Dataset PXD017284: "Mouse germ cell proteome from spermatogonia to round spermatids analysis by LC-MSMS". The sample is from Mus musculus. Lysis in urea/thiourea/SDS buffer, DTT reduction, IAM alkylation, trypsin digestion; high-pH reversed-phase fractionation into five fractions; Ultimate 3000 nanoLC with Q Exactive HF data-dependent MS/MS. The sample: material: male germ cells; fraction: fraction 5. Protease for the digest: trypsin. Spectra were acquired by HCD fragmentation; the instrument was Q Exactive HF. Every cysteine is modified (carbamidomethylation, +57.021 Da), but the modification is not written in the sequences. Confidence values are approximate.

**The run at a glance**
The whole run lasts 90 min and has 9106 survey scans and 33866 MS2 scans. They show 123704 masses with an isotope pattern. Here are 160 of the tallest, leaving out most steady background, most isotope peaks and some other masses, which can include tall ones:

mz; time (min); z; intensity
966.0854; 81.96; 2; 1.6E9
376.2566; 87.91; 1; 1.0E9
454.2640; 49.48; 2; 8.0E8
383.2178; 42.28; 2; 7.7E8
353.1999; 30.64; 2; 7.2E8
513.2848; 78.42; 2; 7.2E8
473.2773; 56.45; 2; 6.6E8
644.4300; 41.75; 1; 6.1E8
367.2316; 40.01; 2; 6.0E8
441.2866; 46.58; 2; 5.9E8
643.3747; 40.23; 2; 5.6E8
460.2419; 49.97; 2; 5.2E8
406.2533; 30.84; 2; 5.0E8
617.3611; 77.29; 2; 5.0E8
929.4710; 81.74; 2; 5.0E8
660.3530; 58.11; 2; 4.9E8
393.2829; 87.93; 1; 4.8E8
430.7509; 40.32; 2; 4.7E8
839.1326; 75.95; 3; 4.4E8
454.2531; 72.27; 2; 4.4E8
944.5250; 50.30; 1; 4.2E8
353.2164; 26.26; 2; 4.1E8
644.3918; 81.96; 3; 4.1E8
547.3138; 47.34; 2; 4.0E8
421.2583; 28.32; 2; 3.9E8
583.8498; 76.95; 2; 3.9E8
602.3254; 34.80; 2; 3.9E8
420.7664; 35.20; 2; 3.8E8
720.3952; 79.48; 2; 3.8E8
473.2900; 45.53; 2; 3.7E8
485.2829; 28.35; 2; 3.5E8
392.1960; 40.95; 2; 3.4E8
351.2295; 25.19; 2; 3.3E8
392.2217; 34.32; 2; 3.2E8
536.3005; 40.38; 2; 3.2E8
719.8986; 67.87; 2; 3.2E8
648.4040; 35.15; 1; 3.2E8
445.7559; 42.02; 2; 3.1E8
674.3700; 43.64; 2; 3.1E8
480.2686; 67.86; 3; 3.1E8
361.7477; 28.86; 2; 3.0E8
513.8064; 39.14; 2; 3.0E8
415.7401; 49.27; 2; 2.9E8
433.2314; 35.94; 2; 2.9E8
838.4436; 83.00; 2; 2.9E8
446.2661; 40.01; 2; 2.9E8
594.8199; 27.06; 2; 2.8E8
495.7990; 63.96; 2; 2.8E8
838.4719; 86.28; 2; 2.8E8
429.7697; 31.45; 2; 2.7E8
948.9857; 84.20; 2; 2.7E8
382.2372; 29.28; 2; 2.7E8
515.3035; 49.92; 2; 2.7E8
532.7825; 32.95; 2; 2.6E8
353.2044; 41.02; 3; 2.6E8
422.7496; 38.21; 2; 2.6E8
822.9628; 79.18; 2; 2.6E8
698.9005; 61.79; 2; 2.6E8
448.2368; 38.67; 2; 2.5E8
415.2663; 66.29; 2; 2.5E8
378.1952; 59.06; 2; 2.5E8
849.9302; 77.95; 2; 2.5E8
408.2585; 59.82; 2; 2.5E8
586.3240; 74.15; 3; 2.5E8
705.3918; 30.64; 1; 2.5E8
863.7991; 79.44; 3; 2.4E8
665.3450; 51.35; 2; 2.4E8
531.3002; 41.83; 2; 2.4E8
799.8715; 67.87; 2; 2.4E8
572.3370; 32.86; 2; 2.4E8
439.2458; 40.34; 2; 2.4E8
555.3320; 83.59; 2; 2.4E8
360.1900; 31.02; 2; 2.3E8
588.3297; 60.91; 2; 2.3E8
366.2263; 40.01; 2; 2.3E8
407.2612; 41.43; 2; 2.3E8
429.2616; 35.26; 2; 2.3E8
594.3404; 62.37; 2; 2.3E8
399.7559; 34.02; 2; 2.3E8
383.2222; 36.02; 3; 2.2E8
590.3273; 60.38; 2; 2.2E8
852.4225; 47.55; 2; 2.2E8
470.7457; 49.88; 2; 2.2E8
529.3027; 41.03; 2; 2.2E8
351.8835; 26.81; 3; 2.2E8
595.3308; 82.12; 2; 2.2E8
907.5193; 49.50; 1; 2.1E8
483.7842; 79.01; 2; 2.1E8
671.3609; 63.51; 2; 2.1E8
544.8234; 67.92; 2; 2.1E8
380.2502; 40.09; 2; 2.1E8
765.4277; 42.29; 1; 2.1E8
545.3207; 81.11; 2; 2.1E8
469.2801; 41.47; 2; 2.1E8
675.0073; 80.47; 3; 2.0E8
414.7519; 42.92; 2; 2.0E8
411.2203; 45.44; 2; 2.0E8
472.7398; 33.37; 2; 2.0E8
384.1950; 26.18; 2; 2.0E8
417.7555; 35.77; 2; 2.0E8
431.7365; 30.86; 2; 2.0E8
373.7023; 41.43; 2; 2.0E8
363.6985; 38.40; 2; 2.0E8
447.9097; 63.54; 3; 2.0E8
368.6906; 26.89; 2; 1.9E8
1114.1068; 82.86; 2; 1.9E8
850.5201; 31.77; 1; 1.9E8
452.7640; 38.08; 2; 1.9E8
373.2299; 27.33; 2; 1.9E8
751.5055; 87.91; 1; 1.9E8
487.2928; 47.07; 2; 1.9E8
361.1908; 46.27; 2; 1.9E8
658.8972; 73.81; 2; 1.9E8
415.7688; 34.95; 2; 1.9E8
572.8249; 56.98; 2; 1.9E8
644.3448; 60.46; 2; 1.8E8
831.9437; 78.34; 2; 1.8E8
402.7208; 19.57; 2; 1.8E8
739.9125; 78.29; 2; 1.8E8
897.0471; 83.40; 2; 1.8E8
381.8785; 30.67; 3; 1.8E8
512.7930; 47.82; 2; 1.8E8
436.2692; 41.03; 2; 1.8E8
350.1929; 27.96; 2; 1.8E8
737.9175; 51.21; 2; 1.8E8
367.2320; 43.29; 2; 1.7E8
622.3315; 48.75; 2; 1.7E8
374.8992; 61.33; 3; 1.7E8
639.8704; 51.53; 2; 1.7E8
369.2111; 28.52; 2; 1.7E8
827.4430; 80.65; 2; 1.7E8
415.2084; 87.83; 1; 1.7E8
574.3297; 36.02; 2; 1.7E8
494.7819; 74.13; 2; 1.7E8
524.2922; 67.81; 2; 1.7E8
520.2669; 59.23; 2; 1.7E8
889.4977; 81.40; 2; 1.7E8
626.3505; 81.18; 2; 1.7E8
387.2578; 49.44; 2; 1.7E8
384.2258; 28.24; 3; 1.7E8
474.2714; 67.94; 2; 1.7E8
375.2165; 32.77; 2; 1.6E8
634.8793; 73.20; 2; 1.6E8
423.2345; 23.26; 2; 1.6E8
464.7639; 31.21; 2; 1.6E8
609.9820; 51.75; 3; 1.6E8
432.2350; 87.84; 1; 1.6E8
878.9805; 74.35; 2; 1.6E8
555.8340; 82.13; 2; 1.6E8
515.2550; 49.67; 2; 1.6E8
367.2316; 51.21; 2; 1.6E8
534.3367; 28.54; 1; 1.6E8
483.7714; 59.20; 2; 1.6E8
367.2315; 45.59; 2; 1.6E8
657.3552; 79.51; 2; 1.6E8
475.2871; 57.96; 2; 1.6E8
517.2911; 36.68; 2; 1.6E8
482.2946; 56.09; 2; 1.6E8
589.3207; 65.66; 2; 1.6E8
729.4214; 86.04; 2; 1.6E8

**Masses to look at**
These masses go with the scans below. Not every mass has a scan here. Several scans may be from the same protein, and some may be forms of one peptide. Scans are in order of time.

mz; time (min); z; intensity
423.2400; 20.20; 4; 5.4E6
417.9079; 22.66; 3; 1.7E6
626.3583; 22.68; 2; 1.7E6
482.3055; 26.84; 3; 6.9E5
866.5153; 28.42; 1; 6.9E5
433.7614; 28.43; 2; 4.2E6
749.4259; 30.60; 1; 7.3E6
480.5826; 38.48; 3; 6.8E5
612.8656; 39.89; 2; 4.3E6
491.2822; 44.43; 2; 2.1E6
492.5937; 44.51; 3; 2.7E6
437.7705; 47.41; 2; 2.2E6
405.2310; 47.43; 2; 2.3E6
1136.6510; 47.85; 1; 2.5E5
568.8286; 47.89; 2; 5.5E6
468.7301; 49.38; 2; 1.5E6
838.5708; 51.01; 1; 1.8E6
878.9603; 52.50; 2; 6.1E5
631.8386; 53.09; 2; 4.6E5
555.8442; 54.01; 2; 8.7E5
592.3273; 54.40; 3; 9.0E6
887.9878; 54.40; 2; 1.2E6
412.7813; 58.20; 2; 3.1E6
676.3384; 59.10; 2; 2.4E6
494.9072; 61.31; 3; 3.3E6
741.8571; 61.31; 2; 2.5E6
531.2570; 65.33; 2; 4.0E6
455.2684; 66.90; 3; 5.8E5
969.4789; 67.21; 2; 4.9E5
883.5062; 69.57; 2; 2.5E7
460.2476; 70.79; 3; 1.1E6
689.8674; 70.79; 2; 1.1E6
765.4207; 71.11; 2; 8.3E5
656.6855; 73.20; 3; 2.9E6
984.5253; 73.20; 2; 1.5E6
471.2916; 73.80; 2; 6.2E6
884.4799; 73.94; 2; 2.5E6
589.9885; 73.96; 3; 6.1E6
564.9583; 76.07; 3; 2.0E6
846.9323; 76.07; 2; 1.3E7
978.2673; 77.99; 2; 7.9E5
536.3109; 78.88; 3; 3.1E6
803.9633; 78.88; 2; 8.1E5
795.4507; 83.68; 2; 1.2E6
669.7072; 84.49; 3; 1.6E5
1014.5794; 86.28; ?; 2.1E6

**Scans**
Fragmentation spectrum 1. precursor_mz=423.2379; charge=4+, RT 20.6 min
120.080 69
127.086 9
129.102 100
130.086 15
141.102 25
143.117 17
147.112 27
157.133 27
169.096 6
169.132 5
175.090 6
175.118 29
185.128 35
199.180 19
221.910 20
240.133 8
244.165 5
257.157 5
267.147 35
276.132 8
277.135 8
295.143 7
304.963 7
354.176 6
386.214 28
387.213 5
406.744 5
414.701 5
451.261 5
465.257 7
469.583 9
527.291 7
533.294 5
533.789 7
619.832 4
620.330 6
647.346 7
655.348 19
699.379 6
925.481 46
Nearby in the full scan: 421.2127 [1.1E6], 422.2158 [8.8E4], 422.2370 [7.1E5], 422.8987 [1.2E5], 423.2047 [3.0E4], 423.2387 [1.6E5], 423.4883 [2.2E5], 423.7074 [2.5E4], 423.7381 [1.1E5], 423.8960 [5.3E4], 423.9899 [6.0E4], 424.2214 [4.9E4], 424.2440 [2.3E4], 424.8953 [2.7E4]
Ions assigned: 175.12 y(1), 386.21 y(3), 925.48 y(8), 527.29 y(9)(2+), 619.83 y(11)(2+), 655.35 y(12)(2+), 469.58 y(13)(3+), 185.13 b(2), 157.13 a(2), 354.18 int PAGQ, 620.33 y(11)(2+)+i
Top candidate: LAVPAGQKPENAKPNR
Reliability: 0.99

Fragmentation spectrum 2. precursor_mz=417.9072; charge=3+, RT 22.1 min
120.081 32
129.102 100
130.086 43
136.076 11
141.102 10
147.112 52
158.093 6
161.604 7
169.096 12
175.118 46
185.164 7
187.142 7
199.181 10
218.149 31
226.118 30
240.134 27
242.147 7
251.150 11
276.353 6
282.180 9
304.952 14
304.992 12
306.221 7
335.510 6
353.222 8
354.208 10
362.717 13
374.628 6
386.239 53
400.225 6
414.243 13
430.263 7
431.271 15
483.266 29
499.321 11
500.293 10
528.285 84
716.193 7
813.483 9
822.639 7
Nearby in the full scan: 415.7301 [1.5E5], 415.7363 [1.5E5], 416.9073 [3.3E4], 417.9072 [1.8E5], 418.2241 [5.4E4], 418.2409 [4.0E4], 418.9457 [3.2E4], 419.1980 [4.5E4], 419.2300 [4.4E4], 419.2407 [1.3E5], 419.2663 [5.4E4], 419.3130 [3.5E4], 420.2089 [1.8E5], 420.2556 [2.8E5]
Ions assigned: 147.11 y(1), 218.15 y(2), 386.24 y(4), 499.32 y(5), 362.72 y(7)(2+), 414.24 b(4), 528.29 b(5), 129.10 y(1)-18, 130.09 y(1)-17, 354.21 y(7)-17(2+), 500.29 a(5), 141.10 int PA-28, 169.10 int PA, 226.12 int PQ, 240.13 int PAA, 242.15 int QL, 282.18 int LPA
Top candidate: RVTGNPQLPAAK
Reliability: 0.99

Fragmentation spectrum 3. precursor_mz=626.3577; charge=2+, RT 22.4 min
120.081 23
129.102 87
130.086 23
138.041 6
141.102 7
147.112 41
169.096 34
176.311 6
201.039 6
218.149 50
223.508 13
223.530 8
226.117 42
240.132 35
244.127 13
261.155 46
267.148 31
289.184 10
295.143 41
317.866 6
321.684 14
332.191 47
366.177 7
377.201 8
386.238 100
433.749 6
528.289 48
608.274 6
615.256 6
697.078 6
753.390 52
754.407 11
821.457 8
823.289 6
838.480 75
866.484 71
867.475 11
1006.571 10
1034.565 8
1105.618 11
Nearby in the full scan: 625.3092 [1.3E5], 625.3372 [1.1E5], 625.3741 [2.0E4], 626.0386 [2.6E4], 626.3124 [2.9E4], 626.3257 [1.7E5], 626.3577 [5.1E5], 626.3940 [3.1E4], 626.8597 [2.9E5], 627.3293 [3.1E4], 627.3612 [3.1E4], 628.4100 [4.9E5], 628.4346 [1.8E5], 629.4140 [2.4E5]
The same neutral mass as scan 2, at another charge and at about the same time. The peaks in common include that scan's b(5), y(1), y(2) and y(4).
Ions assigned: 147.11 y(1), 218.15 y(2), 289.18 y(3), 386.24 y(4), 838.48 y(8), 528.29 b(5), 753.39 b(7), 377.20 b(7)(2+), 866.48 b(8), 433.75 b(8)(2+), 1034.57 b(10), 1105.62 b(11), 129.10 y(1)-18, 130.09 y(1)-17, 821.46 y(8)-17, 1006.57 a(10), 141.10 int PA-28, 169.10 int PA, 226.12 int PQ, 240.13 int PAA
Top candidate: RVTGNPQLPAAK
Reliability: 0.99

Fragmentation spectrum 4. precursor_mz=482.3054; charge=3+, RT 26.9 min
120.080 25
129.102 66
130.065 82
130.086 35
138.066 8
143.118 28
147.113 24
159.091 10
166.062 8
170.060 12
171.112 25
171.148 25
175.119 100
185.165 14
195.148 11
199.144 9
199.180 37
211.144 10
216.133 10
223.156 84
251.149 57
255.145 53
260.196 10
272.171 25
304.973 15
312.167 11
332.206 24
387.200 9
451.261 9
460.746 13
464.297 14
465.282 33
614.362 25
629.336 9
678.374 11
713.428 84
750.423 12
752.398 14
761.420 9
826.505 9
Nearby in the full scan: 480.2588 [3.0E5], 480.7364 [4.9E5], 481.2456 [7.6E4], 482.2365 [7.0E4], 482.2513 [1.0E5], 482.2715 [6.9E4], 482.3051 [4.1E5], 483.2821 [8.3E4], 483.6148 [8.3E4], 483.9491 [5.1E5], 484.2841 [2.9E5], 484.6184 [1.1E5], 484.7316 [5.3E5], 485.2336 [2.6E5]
Ions assigned: no assignments
Top candidate: not identified

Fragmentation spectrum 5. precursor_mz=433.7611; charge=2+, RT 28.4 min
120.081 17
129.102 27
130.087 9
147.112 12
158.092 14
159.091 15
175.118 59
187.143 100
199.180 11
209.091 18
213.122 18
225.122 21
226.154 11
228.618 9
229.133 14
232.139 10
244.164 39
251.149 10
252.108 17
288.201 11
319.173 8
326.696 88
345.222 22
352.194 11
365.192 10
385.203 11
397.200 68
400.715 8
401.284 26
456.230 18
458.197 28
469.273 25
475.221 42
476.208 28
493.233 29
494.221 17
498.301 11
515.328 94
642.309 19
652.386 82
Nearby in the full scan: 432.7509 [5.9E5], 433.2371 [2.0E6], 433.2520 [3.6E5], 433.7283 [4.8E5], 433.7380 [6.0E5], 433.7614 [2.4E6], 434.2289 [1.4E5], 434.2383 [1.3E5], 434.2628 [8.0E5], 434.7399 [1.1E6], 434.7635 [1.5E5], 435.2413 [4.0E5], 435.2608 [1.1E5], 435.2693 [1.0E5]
Ions assigned: 175.12 y(1), 288.20 y(2), 401.28 y(3), 515.33 y(4), 652.39 y(5), 326.70 y(5)(2+), 352.19 b(3), 158.09 y(1)-17, 498.30 y(4)-17, 187.14 a(2), 251.15 int LH, 252.11 int HN, 365.19 int LHN
Top candidate: TLHNLLR
Reliability: 0.99

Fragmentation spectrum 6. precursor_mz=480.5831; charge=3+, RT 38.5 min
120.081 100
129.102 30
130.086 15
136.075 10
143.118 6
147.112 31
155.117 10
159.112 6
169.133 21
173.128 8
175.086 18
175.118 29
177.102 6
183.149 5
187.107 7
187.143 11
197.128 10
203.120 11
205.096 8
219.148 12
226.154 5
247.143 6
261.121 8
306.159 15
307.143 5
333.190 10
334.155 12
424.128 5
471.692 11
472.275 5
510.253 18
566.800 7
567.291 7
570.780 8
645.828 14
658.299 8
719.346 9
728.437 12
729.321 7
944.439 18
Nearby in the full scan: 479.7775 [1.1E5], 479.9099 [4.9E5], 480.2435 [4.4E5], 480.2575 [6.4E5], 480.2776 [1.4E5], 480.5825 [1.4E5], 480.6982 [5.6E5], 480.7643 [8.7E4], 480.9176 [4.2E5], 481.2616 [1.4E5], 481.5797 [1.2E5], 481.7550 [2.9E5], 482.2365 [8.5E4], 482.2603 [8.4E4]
Ions assigned: 175.12 y(1), 658.30 y(5), 944.44 y(8), 570.78 y(10)(2+), 187.11 b(2), 159.11 a(2)
Top candidate: VSLPVSQATMNHR
Reliability: 0.90

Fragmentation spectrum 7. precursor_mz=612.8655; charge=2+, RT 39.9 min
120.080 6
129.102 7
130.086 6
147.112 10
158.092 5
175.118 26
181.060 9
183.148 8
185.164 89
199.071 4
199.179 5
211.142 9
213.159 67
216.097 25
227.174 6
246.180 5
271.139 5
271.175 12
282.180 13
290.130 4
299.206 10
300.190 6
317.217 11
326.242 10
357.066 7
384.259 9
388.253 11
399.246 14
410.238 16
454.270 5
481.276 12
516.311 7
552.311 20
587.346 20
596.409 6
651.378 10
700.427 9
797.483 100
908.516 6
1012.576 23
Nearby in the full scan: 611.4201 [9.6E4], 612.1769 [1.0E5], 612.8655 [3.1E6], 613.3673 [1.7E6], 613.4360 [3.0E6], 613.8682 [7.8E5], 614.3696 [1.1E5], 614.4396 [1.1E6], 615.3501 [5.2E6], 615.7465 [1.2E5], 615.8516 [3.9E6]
Ions assigned: 147.11 y(1), 246.18 y(2), 317.22 y(3), 388.25 y(4), 516.31 y(5), 587.35 y(6), 700.43 y(7), 797.48 y(8), 399.25 y(8)(2+), 1012.58 y(10), 213.16 b(2), 300.19 b(3), 908.52 b(9), 129.10 y(1)-18, 130.09 y(1)-17, 299.21 y(3)-18, 282.18 b(3)-18, 410.24 b(4)-18, 185.16 a(2), 183.15 int PL-28, 211.14 int PL, 216.10 int SQ, 271.14 int AQA, 481.28 int PLAQA, 552.31 int PLAQAA
Top candidate: VLSQPLAQAAVK
Reliability: 0.99

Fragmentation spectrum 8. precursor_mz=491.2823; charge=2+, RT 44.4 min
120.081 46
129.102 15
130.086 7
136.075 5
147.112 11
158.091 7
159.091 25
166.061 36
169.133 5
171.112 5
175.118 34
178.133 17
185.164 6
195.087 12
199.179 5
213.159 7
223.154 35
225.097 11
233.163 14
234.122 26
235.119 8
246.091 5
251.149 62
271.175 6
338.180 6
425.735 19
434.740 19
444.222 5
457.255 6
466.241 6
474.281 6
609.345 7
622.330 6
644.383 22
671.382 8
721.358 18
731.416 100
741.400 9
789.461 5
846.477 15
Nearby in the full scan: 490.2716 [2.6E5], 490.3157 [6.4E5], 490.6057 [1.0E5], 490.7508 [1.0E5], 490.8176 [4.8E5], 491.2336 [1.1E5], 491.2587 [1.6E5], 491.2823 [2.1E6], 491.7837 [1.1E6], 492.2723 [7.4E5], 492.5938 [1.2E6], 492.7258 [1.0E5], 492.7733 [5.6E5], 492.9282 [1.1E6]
Ions assigned: 175.12 y(1), 474.28 y(3), 644.38 y(5), 731.42 y(6), 434.74 y(7)(2+), 251.15 b(2), 338.18 b(3), 158.09 y(1)-17, 271.18 y(2)-17, 457.26 y(3)-17, 425.74 y(7)-18(2+), 223.15 a(2), 171.11 int GL, 225.10 int HS, 444.22 int SGLW, 159.09 Imm-W
Top candidate: LHSGLWLR
Reliability: 0.99

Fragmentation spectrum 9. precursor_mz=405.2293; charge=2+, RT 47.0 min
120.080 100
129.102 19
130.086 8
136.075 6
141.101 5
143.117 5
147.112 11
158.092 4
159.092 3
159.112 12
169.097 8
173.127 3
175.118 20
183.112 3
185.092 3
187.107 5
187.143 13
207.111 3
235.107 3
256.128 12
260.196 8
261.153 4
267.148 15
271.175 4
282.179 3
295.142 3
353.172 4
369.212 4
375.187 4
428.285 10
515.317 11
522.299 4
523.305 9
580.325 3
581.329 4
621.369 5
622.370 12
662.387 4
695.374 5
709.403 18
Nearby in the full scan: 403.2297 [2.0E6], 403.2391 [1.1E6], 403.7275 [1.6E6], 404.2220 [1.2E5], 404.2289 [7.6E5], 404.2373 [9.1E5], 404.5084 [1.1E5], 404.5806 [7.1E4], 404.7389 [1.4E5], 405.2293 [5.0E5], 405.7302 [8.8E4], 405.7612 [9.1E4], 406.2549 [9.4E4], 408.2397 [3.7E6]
Ions assigned: 147.11 y(1), 260.20 y(2), 428.29 y(4), 515.32 y(5), 662.39 y(6), 295.14 b(2), 129.10 y(1)-18, 130.09 y(1)-17, 267.15 a(2), 141.10 int PA-28, 169.10 int PA, 185.09 int SP, 207.11 int FS-28, 235.11 int FS, 256.13 int SPA, 282.18 int PAL, 369.21 int SPAL, 120.08 Imm-F
Top candidate: FFSPALK
Reliability: 0.99

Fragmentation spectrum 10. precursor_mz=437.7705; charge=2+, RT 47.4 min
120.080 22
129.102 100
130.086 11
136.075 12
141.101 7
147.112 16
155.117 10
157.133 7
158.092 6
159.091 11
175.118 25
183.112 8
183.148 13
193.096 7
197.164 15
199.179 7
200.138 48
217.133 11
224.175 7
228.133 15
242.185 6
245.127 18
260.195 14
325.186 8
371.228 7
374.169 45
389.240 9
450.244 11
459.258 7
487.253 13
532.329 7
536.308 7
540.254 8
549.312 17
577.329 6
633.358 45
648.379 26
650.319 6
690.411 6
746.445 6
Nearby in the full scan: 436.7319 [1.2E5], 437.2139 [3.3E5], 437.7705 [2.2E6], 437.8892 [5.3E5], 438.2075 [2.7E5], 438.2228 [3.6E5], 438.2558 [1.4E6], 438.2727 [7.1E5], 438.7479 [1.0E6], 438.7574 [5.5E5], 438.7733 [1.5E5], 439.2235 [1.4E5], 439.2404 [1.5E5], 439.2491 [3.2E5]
Ions assigned: 147.11 y(1), 260.20 y(2), 389.24 y(3), 536.31 y(4), 633.36 y(5), 746.45 y(6), 242.19 b(2), 129.10 y(1)-18, 130.09 y(1)-17, 371.23 y(3)-18, 224.18 b(2)-18, 374.17 int PFE, 487.25 int LPFE, 120.08 Imm-F
Top candidate: KLPFEIK
Reliability: 0.99

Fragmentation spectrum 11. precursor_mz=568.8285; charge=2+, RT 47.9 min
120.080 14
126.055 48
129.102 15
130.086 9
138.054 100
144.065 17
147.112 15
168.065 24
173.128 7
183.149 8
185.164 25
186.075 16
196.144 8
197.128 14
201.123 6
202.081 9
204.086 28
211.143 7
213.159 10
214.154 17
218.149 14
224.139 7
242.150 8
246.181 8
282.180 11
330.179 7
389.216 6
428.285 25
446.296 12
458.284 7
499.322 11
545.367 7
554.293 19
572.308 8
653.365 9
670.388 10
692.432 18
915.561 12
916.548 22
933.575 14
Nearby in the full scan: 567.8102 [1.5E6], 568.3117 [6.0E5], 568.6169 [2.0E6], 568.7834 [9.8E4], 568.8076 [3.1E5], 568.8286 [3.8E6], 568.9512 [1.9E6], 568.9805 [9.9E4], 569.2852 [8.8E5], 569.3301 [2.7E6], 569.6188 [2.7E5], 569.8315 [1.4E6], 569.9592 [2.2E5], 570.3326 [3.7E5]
Ions assigned: 147.11 y(1), 246.18 y(2), 446.30 y(4), 545.37 y(5), 692.43 y(6), 242.15 b(2), 389.22 b(3), 129.10 y(1)-18, 130.09 y(1)-17, 428.29 y(4)-18, 224.14 b(2)-18, 572.31 b(5)-17, 670.39 b(6)-18, 214.15 a(2), 138.05 HexNAc fragment, 144.07 HexNAc fragment, 168.07 HexNAc-2H2O, 186.08 HexNAc-H2O, 204.09 HexNAc, 933.58 Y0, 173.13 int VT-28, 201.12 int VT, 120.08 Imm-F
Top candidate: QLFVT(O-HexNAc1)VVK
Reliability: 0.90

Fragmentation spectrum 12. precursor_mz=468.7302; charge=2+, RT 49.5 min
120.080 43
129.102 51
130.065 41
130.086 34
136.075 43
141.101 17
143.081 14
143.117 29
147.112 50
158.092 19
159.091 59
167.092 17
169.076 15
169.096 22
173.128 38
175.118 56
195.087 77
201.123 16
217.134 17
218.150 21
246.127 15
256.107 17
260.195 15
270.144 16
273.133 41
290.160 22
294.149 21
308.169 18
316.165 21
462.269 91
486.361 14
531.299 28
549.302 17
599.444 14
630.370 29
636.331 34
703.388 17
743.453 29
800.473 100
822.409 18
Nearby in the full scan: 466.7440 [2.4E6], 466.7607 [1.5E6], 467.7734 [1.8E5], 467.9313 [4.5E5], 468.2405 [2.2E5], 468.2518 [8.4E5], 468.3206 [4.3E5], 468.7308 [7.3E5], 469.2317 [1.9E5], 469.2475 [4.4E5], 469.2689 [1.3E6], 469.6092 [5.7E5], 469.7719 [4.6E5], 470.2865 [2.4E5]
Ions assigned: 147.11 y(1), 218.15 y(2), 462.27 y(4), 549.30 y(5), 636.33 y(6), 822.41 y(7), 129.10 y(1)-18, 130.09 y(1)-17, 201.12 y(2)-17, 273.13 a(2), 316.17 int PFA, 120.08 Imm-F, 159.09 Imm-W
Top candidate: NWSSPFAK
Reliability: 0.99
Likely co-fragmented peptide: HGLVGLWR (2+, m/z 469.27): 175.12 y(1), 195.09 b(2), 308.17 b(3), 531.30 y(4), 630.37 y(5), 743.45 y(6), 800.47 y(7)

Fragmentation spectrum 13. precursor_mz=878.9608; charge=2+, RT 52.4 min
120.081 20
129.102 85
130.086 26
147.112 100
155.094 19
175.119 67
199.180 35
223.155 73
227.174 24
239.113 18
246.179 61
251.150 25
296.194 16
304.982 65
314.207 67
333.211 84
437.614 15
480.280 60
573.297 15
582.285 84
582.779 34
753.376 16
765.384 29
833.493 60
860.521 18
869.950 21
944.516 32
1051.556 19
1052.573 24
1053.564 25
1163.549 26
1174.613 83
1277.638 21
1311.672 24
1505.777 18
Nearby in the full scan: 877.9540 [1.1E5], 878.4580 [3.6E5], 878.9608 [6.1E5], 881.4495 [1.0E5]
Ions assigned: 147.11 y(1), 246.18 y(2), 333.21 y(3), 480.28 y(4), 1174.61 y(11), 1311.67 y(12), 765.38 y(14)(2+), 227.17 b(2), 314.21 b(3), 1163.55 b(11), 582.29 b(11)(2+), 129.10 y(1)-18, 130.09 y(1)-17, 296.19 b(3)-18, 199.18 a(2), 869.95 p-17(2+), 239.11 int HT, 120.08 Imm-F
Top candidate: LLSMHTGHTANIFSVK via the M+1 peak
Reliability: 0.99

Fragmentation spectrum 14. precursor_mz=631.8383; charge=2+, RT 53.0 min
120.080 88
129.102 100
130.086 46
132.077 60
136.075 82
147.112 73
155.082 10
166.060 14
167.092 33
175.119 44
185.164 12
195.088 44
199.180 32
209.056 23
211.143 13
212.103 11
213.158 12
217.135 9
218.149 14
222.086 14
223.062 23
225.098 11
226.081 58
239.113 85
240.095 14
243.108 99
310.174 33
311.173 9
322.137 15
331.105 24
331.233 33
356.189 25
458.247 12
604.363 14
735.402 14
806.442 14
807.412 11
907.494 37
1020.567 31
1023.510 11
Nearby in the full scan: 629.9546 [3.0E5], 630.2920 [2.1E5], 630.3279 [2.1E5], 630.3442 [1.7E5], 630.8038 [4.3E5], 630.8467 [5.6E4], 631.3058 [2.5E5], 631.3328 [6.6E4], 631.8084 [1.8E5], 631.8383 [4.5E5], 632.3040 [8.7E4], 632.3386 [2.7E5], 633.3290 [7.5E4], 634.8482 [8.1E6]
Ions assigned: 147.11 y(1), 218.15 y(2), 331.23 y(3), 604.36 y(6), 735.40 y(7), 806.44 y(8), 907.49 y(9), 1020.57 y(10), 243.11 b(2), 356.19 b(3), 129.10 y(1)-18, 130.09 y(1)-17, 225.10 b(2)-18, 226.08 b(2)-17
Top candidate: NQLTAMSSVLAK
Reliability: 0.99

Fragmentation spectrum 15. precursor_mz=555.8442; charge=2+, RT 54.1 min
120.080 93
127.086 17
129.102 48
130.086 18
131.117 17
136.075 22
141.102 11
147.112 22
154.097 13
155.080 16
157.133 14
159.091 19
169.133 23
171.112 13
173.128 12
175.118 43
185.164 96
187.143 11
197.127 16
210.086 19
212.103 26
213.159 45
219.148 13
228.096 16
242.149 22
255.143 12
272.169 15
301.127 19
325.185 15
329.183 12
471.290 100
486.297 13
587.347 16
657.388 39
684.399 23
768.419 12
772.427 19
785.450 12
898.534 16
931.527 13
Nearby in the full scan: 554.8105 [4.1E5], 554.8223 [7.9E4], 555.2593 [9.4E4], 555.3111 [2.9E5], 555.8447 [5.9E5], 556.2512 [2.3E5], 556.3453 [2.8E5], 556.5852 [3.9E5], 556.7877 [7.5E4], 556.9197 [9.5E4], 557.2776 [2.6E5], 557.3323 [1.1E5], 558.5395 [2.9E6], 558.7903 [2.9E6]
Ions assigned: 147.11 y(1), 471.29 y(4), 657.39 y(6), 785.45 y(7), 898.53 y(8), 213.16 b(2), 129.10 y(1)-18, 130.09 y(1)-17, 768.42 y(7)-17, 185.16 a(2), 325.19 int PNI, 329.18 int LQS
Top candidate: LVLQSVPNIK
Reliability: 0.99

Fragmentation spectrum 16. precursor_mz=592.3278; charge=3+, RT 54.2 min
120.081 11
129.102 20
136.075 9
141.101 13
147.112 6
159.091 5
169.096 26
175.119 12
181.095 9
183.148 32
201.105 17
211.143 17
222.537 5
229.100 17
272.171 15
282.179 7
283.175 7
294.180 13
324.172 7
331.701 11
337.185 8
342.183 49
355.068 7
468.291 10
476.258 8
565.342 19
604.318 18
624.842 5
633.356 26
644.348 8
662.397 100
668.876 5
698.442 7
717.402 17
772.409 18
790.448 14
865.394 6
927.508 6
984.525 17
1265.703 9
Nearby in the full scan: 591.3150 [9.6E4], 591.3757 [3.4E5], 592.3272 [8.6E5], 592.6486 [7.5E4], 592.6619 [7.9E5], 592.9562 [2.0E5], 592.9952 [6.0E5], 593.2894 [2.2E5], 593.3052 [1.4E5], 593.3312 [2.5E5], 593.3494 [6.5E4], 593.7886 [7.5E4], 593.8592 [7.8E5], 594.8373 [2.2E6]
Ions assigned: 175.12 y(1), 272.17 y(2), 468.29 y(4), 565.34 y(5), 283.18 y(5)(2+), 662.40 y(6), 331.70 y(6)(2+), 790.45 y(7), 927.51 y(8), 984.53 y(9), 1265.70 y(12), 633.36 y(12)(2+), 668.88 y(13)(2+), 717.40 y(14)(2+), 229.10 b(2), 342.18 b(3), 624.84 y(12)-17(2+), 324.17 b(3)-18, 201.11 a(2), 141.10 int PA-28, 169.10 int PA, 183.15 int PL-28, 211.14 int PL, 282.18 int LPA, 294.18 int PPV, 337.19 int PAPA, 476.26 int PALGH, 604.32 int PALGHQ
Top candidate: MPLPAPALGHQPPPVPR
Reliability: 0.99

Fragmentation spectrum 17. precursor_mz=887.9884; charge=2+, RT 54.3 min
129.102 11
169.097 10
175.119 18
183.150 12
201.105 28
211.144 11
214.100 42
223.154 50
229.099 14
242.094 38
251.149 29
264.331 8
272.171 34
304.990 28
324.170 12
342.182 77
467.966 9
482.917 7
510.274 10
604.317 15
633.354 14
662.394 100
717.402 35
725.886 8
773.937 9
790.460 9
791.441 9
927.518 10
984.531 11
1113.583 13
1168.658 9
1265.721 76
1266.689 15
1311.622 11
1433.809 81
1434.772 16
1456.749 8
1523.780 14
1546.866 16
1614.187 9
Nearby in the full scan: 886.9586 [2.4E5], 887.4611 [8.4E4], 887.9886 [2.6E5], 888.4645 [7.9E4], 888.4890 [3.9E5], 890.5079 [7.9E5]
Same neutral mass as scan 16, at another charge and at about the same time. The peaks in common include scan 16's y(2), y(6), y(7), y(8), y(9), y(12), y(12)(2+) and y(14)(2+).
Ions assigned: 175.12 y(1), 272.17 y(2), 662.39 y(6), 790.46 y(7), 927.52 y(8), 984.53 y(9), 1168.66 y(11), 1265.72 y(12), 633.35 y(12)(2+), 1433.81 y(14), 717.40 y(14)(2+), 1546.87 y(15), 773.94 y(15)(2+), 229.10 b(2), 342.18 b(3), 510.27 b(5), 791.44 b(8), 1113.58 b(11), 324.17 b(3)-18, 201.11 a(2), 169.10 int PA, 183.15 int PL-28, 211.14 int PL, 604.32 int PALGHQ
Top candidate: MPLPAPALGHQPPPVPR
Reliability: 0.99

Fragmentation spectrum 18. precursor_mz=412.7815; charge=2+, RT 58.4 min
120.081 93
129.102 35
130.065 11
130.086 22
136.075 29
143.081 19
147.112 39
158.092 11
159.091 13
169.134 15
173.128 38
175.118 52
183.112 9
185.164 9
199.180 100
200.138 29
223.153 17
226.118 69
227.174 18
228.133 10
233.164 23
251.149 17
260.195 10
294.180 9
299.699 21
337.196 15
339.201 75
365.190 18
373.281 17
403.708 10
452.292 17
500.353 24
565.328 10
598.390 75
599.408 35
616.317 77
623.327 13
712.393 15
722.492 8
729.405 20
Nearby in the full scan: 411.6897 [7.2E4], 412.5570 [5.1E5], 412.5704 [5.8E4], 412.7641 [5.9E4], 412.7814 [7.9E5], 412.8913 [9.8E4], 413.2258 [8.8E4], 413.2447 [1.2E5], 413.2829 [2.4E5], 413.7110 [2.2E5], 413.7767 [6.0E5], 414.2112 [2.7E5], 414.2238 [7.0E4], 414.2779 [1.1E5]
Ions assigned: 147.11 y(1), 260.20 y(2), 373.28 y(3), 598.39 y(5), 299.70 y(5)(2+), 227.17 b(2), 129.10 y(1)-18, 130.09 y(1)-17, 199.18 a(2), 339.20 int LPQ
Top candidate: LLPQLLK
Reliability: 0.40
Other contenders: ILPQLLK [0.05]

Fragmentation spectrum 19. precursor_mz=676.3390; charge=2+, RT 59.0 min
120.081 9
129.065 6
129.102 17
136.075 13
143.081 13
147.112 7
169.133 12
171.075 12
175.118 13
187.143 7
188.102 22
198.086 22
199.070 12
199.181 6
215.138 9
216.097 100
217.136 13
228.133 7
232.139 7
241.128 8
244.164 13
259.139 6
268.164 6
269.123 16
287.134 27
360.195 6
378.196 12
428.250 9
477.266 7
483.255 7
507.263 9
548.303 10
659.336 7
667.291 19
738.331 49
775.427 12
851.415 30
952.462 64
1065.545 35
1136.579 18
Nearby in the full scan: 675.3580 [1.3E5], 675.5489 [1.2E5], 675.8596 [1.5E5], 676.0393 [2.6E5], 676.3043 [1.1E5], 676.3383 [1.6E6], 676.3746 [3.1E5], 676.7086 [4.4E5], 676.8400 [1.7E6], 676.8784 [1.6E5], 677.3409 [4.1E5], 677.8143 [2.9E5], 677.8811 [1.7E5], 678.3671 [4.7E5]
Ions assigned: 175.12 y(1), 232.14 y(2), 360.20 y(3), 507.26 y(4), 667.29 y(5), 738.33 y(6), 851.42 y(7), 952.46 y(8), 1065.55 y(9), 1136.58 y(10), 216.10 b(2), 287.13 b(3), 198.09 b(2)-18, 199.07 b(2)-17, 269.12 b(3)-18, 483.26 b(5)-18, 188.10 a(2), 259.14 a(3), 187.14 int LT-28, 215.14 int LT, 120.08 Imm-F
Top candidate: NTALTLACFQGR
Reliability: 0.99

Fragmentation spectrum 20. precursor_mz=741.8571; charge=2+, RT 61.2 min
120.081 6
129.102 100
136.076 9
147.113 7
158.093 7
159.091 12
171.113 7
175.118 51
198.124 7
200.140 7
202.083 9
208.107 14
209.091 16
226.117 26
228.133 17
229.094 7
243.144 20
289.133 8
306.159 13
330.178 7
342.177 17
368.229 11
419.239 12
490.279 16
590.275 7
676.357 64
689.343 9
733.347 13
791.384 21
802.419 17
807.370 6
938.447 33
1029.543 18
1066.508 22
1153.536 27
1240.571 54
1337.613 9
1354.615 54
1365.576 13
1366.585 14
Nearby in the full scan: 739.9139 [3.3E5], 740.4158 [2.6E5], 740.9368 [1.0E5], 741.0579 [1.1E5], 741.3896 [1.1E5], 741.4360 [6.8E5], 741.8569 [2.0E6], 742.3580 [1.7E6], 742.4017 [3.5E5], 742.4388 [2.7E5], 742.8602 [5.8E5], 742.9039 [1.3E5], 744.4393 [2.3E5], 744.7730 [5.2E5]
Ions assigned: 175.12 y(1), 306.16 y(2), 419.24 y(3), 490.28 y(4), 676.36 y(5), 791.38 y(6), 938.45 y(7), 1066.51 y(8), 1153.54 y(9), 1240.57 y(10), 1354.62 y(11), 243.14 b(2), 330.18 b(3), 158.09 y(1)-17, 289.13 y(2)-17, 226.12 b(2)-17, 733.35 p-17(2+), 202.08 int NS, 120.08 Imm-F, 159.09 Imm-W
Top candidate: KNSSQFDWALMR
Reliability: 0.99

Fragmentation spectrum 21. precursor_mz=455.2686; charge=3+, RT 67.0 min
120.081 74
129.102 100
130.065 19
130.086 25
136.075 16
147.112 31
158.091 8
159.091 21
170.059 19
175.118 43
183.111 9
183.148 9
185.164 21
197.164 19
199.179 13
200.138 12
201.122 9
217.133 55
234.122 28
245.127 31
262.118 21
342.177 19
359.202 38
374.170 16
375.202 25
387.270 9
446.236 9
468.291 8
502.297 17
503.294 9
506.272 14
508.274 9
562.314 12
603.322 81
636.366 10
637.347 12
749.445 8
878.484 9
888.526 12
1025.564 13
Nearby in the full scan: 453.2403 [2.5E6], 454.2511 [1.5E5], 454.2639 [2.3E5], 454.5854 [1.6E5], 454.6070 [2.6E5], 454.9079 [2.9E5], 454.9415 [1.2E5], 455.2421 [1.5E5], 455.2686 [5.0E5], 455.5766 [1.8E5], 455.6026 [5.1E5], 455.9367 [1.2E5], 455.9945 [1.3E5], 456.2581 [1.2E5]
Relative to scan 10, the neutral mass is about 489.26 Da heavier. The peaks in common include that scan's y(1). Moved by the same mass: that scan's y(2) to 749.45 (y(6) here), y(3) to 878.48 (y(7) here), y(4) to 1025.56 (y(8) here).
Ions assigned: 147.11 y(1), 508.27 y(4), 636.37 y(5), 749.45 y(6), 878.48 y(7), 1025.56 y(8), 129.10 y(1)-18, 130.09 y(1)-17, 468.29 b(4)-18, 374.17 int PFE, 120.08 Imm-F
Top candidate: KLPFEIKDFVK
Reliability: 0.99

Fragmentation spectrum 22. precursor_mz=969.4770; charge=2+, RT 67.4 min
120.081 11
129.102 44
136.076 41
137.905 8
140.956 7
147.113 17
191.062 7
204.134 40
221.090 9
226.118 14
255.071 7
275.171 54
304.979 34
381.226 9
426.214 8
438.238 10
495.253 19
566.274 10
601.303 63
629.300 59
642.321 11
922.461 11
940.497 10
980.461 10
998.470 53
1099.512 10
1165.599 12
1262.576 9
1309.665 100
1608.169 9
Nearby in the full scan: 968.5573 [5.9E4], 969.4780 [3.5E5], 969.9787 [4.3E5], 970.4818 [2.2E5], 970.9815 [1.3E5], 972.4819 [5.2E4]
Ions assigned: 147.11 y(1), 204.13 y(2), 275.17 y(3), 438.24 y(4), 495.25 y(5), 642.32 y(6), 998.47 y(9), 1099.51 y(10), 1309.67 y(12), 221.09 b(2), 629.30 b(6), 940.50 b(9), 1165.60 b(11), 129.10 y(1)-18, 922.46 b(9)-18, 601.30 a(6), 226.12 int PQ, 120.08 Imm-F, 136.08 Imm-Y
Top candidate: YGLSAHPITPQMFGYAGK
Reliability: 0.99

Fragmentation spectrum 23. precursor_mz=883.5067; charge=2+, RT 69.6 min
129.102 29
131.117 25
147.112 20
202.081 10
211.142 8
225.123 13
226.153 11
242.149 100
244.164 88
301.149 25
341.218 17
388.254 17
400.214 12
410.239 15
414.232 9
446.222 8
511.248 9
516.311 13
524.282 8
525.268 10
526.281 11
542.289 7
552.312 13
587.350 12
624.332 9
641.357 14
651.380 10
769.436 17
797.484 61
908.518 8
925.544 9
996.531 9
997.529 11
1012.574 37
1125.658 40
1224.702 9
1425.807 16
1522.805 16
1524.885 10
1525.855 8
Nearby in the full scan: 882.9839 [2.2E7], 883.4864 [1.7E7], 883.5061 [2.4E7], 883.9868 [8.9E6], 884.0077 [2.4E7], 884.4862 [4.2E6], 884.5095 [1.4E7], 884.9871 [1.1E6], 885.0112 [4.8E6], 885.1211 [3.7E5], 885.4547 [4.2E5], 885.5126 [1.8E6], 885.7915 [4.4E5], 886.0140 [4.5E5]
Against scan 7, the neutral mass is about 541.28 Da heavier. Shared peaks include scan 7's y(1), y(4), y(5), y(6), y(8) and y(10).
Ions assigned: 147.11 y(1), 388.25 y(4), 516.31 y(5), 587.35 y(6), 797.48 y(8), 925.54 y(9), 1012.57 y(10), 1125.66 y(11), 1425.81 y(14), 242.15 b(2), 341.22 b(3), 542.29 b(5), 641.36 b(6), 129.10 y(1)-18, 908.52 y(9)-17, 225.12 b(2)-17, 410.24 b(4)-18, 524.28 b(5)-18, 525.27 b(5)-17, 624.33 b(6)-17, 202.08 int SN, 211.14 int PL, 301.15 int VSN, 400.21 int VSNV, 414.23 int SNVL, 552.31 int PLAQAA
Top candidate: LQVSNVLSQPLAQAAVK
Reliability: 0.99

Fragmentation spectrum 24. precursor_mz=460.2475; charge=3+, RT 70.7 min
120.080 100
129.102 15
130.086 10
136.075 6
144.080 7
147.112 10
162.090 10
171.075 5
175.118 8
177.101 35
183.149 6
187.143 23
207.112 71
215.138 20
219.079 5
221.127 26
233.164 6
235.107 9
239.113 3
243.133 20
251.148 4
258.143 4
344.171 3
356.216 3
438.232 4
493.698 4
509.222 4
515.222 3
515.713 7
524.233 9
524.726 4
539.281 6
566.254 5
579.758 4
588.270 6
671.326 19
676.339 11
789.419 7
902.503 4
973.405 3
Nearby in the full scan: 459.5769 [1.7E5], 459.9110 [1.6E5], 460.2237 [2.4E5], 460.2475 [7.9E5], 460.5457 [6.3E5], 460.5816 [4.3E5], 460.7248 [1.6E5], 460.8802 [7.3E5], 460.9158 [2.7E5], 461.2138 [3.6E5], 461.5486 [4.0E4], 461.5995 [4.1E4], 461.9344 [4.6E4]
Ions assigned: 147.11 y(1), 438.23 y(3), 539.28 y(4), 676.34 y(5), 789.42 y(6), 902.50 y(7), 235.11 b(2), 129.10 y(1)-18, 130.09 y(1)-17, 258.14 y(2)-17, 207.11 a(2), 215.14 int LE-28, 239.11 int HT, 243.13 int LE, 251.15 int LH, 356.22 int LEI, 120.08 Imm-F, 136.08 Imm-Y
Top candidate: SFLEILHTYQK
Reliability: 0.99

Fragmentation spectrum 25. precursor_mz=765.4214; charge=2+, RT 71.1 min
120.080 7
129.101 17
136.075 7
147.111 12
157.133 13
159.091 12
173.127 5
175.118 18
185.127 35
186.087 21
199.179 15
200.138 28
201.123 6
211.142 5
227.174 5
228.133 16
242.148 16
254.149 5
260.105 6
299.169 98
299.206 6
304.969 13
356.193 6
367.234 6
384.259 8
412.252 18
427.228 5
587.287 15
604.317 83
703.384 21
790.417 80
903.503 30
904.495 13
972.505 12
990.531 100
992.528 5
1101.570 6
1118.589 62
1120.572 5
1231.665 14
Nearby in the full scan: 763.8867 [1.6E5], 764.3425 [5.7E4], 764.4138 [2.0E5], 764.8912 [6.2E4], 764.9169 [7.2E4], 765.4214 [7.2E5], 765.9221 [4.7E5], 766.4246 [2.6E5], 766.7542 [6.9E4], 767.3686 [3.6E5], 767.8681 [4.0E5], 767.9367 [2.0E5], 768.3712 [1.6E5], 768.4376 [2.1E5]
Ions assigned: 175.12 y(1), 604.32 y(6), 703.38 y(7), 790.42 y(8), 903.50 y(9), 990.53 y(10), 1118.59 y(11), 1231.67 y(12), 185.13 b(2), 299.17 b(3), 412.25 b(4), 587.29 y(6)-17, 1101.57 y(11)-17, 157.13 a(2), 384.26 a(4), 173.13 int SI-28, 186.09 int AN, 200.14 int NL-28, 201.12 int SI, 228.13 int NL, 242.15 int LQ, 356.19 int NLQ, 427.23 int ANLQ, 120.08 Imm-F
Top candidate: IANLQSISVPFGGAR
Reliability: 0.99

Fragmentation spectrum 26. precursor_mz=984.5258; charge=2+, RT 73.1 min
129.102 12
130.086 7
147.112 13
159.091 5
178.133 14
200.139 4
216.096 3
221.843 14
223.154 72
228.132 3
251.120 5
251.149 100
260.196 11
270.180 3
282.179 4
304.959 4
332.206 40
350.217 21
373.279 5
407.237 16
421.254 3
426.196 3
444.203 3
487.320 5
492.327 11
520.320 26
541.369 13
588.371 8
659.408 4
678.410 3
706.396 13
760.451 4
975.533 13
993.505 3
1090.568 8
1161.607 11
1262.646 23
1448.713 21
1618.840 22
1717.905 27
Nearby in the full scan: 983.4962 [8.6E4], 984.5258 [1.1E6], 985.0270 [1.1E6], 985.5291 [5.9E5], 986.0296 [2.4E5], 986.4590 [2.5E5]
Ions assigned: 147.11 y(1), 260.20 y(2), 373.28 y(3), 487.32 y(4), 588.37 y(5), 659.41 y(6), 760.45 y(7), 975.53 y(9), 1090.57 y(10), 1161.61 y(11), 1262.65 y(12), 1448.71 y(13), 1618.84 y(15), 1717.91 y(16), 251.15 b(2), 350.22 b(3), 407.24 b(4), 520.32 b(5), 706.40 b(6), 993.51 b(9), 129.10 y(1)-18, 130.09 y(1)-17, 332.21 b(3)-18, 223.15 a(2), 492.33 a(5), 678.41 a(6), 200.14 int NL-28, 216.10 int NT, 228.13 int NL, 270.18 int LVG, 159.09 Imm-W
Top candidate: HLVGLWTADNTTATNLLK
Reliability: 0.99

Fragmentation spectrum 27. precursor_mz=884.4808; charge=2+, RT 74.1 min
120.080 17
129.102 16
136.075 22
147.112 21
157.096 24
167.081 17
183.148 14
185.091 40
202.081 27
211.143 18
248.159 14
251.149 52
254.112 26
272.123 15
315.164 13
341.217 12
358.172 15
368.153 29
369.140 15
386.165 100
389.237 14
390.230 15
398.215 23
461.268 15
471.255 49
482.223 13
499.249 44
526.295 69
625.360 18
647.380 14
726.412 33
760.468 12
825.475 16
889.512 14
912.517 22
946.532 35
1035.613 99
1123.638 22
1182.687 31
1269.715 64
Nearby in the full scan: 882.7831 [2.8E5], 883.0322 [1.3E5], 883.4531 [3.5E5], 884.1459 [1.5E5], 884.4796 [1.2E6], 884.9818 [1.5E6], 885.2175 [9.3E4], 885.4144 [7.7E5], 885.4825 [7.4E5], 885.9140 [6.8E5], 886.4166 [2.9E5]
Ions assigned: 147.11 y(1), 389.24 y(3), 526.30 y(4), 625.36 y(5), 726.41 y(6), 825.48 y(7), 1035.61 y(9), 1182.69 y(10), 1269.72 y(11), 185.09 b(2), 272.12 b(3), 386.17 b(4), 499.25 b(5), 129.10 y(1)-18, 461.27 y(8)-17(2+), 167.08 b(2)-18, 254.11 b(3)-18, 368.15 b(4)-18, 369.14 b(4)-17, 482.22 b(5)-17, 157.10 a(2), 358.17 a(4), 471.26 a(5), 183.15 int PL-28, 202.08 int SN, 211.14 int PL, 251.15 int HL, 315.16 int SNI, 647.38 int PLVTVH, 120.08 Imm-F
Top candidate: PSSNISFPLVTVHLEK
Reliability: 0.99

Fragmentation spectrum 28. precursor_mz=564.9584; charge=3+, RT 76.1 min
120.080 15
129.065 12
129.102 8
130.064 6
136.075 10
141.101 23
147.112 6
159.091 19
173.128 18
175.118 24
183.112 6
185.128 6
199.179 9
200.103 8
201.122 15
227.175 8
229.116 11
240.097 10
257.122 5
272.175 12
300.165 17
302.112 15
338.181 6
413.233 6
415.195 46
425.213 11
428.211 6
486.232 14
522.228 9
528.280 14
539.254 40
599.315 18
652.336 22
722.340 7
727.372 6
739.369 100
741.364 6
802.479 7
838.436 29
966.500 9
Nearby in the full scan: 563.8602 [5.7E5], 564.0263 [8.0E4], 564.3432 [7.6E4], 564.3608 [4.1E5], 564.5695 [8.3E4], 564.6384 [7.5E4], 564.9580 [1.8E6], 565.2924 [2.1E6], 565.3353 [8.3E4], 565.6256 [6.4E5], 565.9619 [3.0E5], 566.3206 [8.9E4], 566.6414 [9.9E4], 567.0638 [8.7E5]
Ions assigned: 175.12 y(1), 338.18 y(2), 425.21 y(3), 539.25 y(4), 652.34 y(5), 739.37 y(6), 838.44 y(7), 966.50 y(8), 300.17 b(2), 415.20 b(3), 528.28 b(4), 599.32 b(5), 727.37 b(6), 522.23 y(4)-17, 722.34 y(6)-17, 272.18 a(2), 173.13 int SL-28, 183.11 int SL-18, 185.13 int LA, 200.10 int AQ, 201.12 int SL, 229.12 int DL, 257.12 int QQ, 302.11 int WD, 428.21 int DLAQ, 486.23 int WDLA, 136.08 Imm-Y, 159.09 Imm-W
Top candidate: IWDLAQQVSLNSYR
Reliability: 0.99

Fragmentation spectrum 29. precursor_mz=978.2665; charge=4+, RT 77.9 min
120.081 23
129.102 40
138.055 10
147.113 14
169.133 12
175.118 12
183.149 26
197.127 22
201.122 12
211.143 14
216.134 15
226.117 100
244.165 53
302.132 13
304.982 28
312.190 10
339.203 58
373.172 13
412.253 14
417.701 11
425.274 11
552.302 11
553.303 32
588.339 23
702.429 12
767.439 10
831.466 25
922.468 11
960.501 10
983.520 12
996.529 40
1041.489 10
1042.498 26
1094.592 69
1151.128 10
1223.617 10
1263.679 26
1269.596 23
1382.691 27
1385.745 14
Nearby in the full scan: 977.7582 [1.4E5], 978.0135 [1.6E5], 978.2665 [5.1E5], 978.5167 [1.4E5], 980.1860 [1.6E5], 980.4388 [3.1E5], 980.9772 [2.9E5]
Ions assigned: 147.11 y(1), 244.17 y(2), 412.25 y(4), 996.53 y(19)(2+), 1094.59 y(21)(2+), 1151.13 y(22)(2+), 1263.68 y(24)(2+), 1042.50 b(10), 1269.60 b(12), 1382.69 b(13), 129.10 y(1)-18, 201.12 a(2), 339.20 int QLP
Top candidate: EVSKPSPAMDVQLPQLPVPNLEVPARPSVMTSTPAPK via the M+2 peak
Reliability: 0.90

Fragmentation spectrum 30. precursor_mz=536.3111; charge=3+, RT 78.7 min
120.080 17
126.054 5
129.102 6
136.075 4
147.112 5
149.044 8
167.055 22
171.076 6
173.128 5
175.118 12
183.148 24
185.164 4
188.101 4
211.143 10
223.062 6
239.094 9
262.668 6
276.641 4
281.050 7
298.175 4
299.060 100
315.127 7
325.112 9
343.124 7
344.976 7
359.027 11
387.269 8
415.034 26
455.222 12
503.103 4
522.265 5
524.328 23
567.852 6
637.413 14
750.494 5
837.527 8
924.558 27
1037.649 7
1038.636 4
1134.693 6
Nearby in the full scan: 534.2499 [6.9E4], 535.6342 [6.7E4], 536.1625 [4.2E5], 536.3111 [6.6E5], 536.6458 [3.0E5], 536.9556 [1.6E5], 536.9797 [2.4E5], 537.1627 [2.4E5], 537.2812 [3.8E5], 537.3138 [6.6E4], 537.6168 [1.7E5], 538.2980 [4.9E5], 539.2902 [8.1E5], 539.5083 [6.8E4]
Ions assigned: 175.12 y(1), 387.27 y(3), 524.33 y(4), 262.67 y(4)(2+), 637.41 y(5), 750.49 y(6), 837.53 y(7), 924.56 y(8), 1037.65 y(9), 1134.69 y(10), 567.85 y(10)(2+), 343.12 b(4)-17, 455.22 b(5)-18, 188.10 a(2), 298.18 int SLP
Top candidate: QSGSLPLSSLIHVLR
Reliability: 0.99

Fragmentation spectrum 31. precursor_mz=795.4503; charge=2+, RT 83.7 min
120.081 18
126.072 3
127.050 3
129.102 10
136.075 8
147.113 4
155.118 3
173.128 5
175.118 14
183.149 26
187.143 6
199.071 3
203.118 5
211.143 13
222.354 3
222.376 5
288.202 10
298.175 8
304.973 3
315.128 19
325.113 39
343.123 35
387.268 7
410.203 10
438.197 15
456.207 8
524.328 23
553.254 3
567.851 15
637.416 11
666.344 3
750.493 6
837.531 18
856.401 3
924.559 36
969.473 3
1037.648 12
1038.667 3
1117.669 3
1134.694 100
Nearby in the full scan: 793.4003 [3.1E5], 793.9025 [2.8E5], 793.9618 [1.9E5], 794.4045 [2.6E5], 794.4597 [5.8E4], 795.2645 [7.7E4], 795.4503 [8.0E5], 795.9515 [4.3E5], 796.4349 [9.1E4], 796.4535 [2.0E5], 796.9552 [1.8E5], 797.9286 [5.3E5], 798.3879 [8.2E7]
Compared with scan 30, this peptide measures about 17.03 Da lighter. The peaks in common include scan 30's y(4), y(5), y(6), y(7), y(8), y(9), y(10) and y(10)(2+).
Ions assigned: 175.12 y(1), 288.20 y(2), 387.27 y(3), 524.33 y(4), 637.42 y(5), 750.49 y(6), 837.53 y(7), 924.56 y(8), 1037.65 y(9), 1134.69 y(10), 567.85 y(10)(2+), 199.07 b(2), 343.12 b(4), 456.21 b(5), 553.25 b(6), 666.34 b(7), 1117.67 y(10)-17, 325.11 b(4)-18, 438.20 b(5)-18, 315.13 a(4), 183.15 int LP-28, 211.14 int LP, 298.18 int SLP
Top candidate: (pyro)-QSGSLPLSSLIHVLR
Reliability: 0.99

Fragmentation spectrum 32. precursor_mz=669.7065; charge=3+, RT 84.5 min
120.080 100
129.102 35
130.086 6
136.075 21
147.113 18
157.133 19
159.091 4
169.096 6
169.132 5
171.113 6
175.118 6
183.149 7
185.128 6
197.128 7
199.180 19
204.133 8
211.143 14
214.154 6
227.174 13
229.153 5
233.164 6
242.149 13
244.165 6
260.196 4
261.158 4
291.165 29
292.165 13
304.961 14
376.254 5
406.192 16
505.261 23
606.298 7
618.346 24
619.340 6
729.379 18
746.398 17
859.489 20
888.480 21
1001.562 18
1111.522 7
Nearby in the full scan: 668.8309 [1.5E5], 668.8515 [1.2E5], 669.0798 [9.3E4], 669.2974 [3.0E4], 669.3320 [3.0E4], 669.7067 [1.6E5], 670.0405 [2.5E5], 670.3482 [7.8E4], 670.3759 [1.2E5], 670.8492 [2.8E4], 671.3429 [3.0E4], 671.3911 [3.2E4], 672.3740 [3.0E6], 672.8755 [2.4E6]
Ions assigned: 147.11 y(1), 204.13 y(2), 291.17 y(3), 406.19 y(4), 505.26 y(5), 618.35 y(6), 746.40 y(7), 859.49 y(8), 185.13 b(2), 888.48 b(8), 1001.56 b(9), 129.10 y(1)-18, 130.09 y(1)-17, 729.38 y(7)-17, 157.13 a(2), 169.13 int PV-28, 197.13 int PV, 214.15 int LQ-28, 233.16 int LF-28, 242.15 int LQ, 261.16 int LF, 292.17 int YK, 120.08 Imm-F, 136.08 Imm-Y
Top candidate: ALYKPVTDLFLQLVDSGK
Reliability: 0.99

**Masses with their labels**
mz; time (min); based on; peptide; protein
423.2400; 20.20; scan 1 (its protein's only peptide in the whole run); LAVPAGQKPENAKPNR; Slc38a10 (rests on one peptide)
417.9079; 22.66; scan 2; RVTGNPQLPAAK; Paox
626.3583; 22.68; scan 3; RVTGNPQLPAAK; Paox
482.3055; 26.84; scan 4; unknown; -
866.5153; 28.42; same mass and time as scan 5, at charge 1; TLHNLLR; Orc2
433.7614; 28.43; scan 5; TLHNLLR; Orc2
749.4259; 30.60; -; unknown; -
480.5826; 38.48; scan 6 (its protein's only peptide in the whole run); VSLPVSQATMNHR; Cenpf (rests on one peptide)
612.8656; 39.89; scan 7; VLSQPLAQAAVK; Rpn2
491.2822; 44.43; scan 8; LHSGLWLR; Mrpl35
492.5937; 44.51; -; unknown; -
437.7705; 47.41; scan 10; KLPFEIK; Dars2
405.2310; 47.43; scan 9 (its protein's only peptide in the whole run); FFSPALK; Zbtb21 (rests on one peptide)
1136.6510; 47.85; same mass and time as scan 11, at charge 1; QLFVT(O-HexNAc1)VVK; Ankrd17
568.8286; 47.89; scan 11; QLFVT(O-HexNAc1)VVK; Ankrd17
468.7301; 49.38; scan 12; NWSSPFAK; Dars2
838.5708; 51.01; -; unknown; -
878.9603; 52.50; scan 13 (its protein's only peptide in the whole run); LLSMHTGHTANIFSVK via the M+1 peak; Wdtc1 (rests on one peptide)
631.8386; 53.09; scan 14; NQLTAMSSVLAK; Eif3a
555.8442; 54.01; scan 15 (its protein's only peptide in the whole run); LVLQSVPNIK; Six4 (rests on one peptide)
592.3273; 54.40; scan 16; MPLPAPALGHQPPPVPR; Ylpm1
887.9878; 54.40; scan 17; MPLPAPALGHQPPPVPR; Ylpm1
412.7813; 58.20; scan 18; LLPQLLK (only a guess); Arsb (or a close relative), if the peptide is right
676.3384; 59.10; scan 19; NTALTLACFQGR; Ankrd17
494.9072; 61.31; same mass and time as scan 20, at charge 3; KNSSQFDWALMR; Lrpprc
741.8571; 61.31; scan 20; KNSSQFDWALMR; Lrpprc
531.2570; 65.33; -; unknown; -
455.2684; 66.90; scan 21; KLPFEIKDFVK; Dars2
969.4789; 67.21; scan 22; YGLSAHPITPQMFGYAGK; Scp2
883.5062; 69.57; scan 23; LQVSNVLSQPLAQAAVK; Rpn2
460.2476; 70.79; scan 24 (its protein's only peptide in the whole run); SFLEILHTYQK; Sin3b (rests on one peptide)
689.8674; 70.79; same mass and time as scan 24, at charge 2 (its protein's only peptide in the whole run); SFLEILHTYQK; Sin3b (rests on one peptide)
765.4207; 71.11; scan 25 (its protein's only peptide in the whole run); IANLQSISVPFGGAR; Zfyve9 (rests on one peptide)
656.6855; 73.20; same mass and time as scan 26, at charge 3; HLVGLWTADNTTATNLLK; Dnajc13
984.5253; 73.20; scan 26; HLVGLWTADNTTATNLLK; Dnajc13
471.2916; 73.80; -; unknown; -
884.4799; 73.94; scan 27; PSSNISFPLVTVHLEK; Lrpprc
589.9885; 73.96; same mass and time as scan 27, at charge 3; PSSNISFPLVTVHLEK; Lrpprc
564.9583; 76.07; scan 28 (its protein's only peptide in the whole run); IWDLAQQVSLNSYR; Wdr77 (rests on one peptide)
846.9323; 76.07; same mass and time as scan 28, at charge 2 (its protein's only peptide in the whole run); IWDLAQQVSLNSYR; Wdr77 (rests on one peptide)
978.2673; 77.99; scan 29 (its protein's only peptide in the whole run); EVSKPSPAMDVQLPQLPVPNLEVPARPSVMTSTPAPK via the M+2 peak; Katnb1 (rests on one peptide)
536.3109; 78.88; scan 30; QSGSLPLSSLIHVLR; Orc2
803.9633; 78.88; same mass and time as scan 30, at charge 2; QSGSLPLSSLIHVLR; Orc2
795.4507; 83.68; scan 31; (pyro)-QSGSLPLSSLIHVLR; Orc2
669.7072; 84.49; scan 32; ALYKPVTDLFLQLVDSGK; Lrpprc
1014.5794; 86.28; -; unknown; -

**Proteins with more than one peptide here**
- Scans 5, 30 and 31: 2 peptides of Origin recognition complex subunit 2 (Orc2, Q60862). These scans cover residues 270-276 and 467-481 of its 576 residues.
- Scans 7 and 23: 2 peptides of Dolichyl-diphosphooligosaccharide--protein glycosyltransferase subunit 2 (Rpn2, Q9DBG6). These scans cover residues 290-306 of its 631 residues.
- Scans 10, 12 and 21: 3 peptides of Aspartate--tRNA ligase, mitochondrial (Dars2, Q8BIP0). These scans cover residues 153-163 and 408-415 of its 653 residues.
- Scans 11 and 19: 2 peptides of Ankyrin repeat domain-containing protein 17 (Ankrd17, Q99NH0). These scans cover residues 1249-1260 and 1993-2000 of its 2603 residues.
- Scans 20, 27 and 32: 3 peptides of Leucine-rich PPR motif-containing protein, mitochondrial (Lrpprc, Q6PB66). These scans cover residues 77-88, 819-834 and 1247-1264 of its 1392 residues.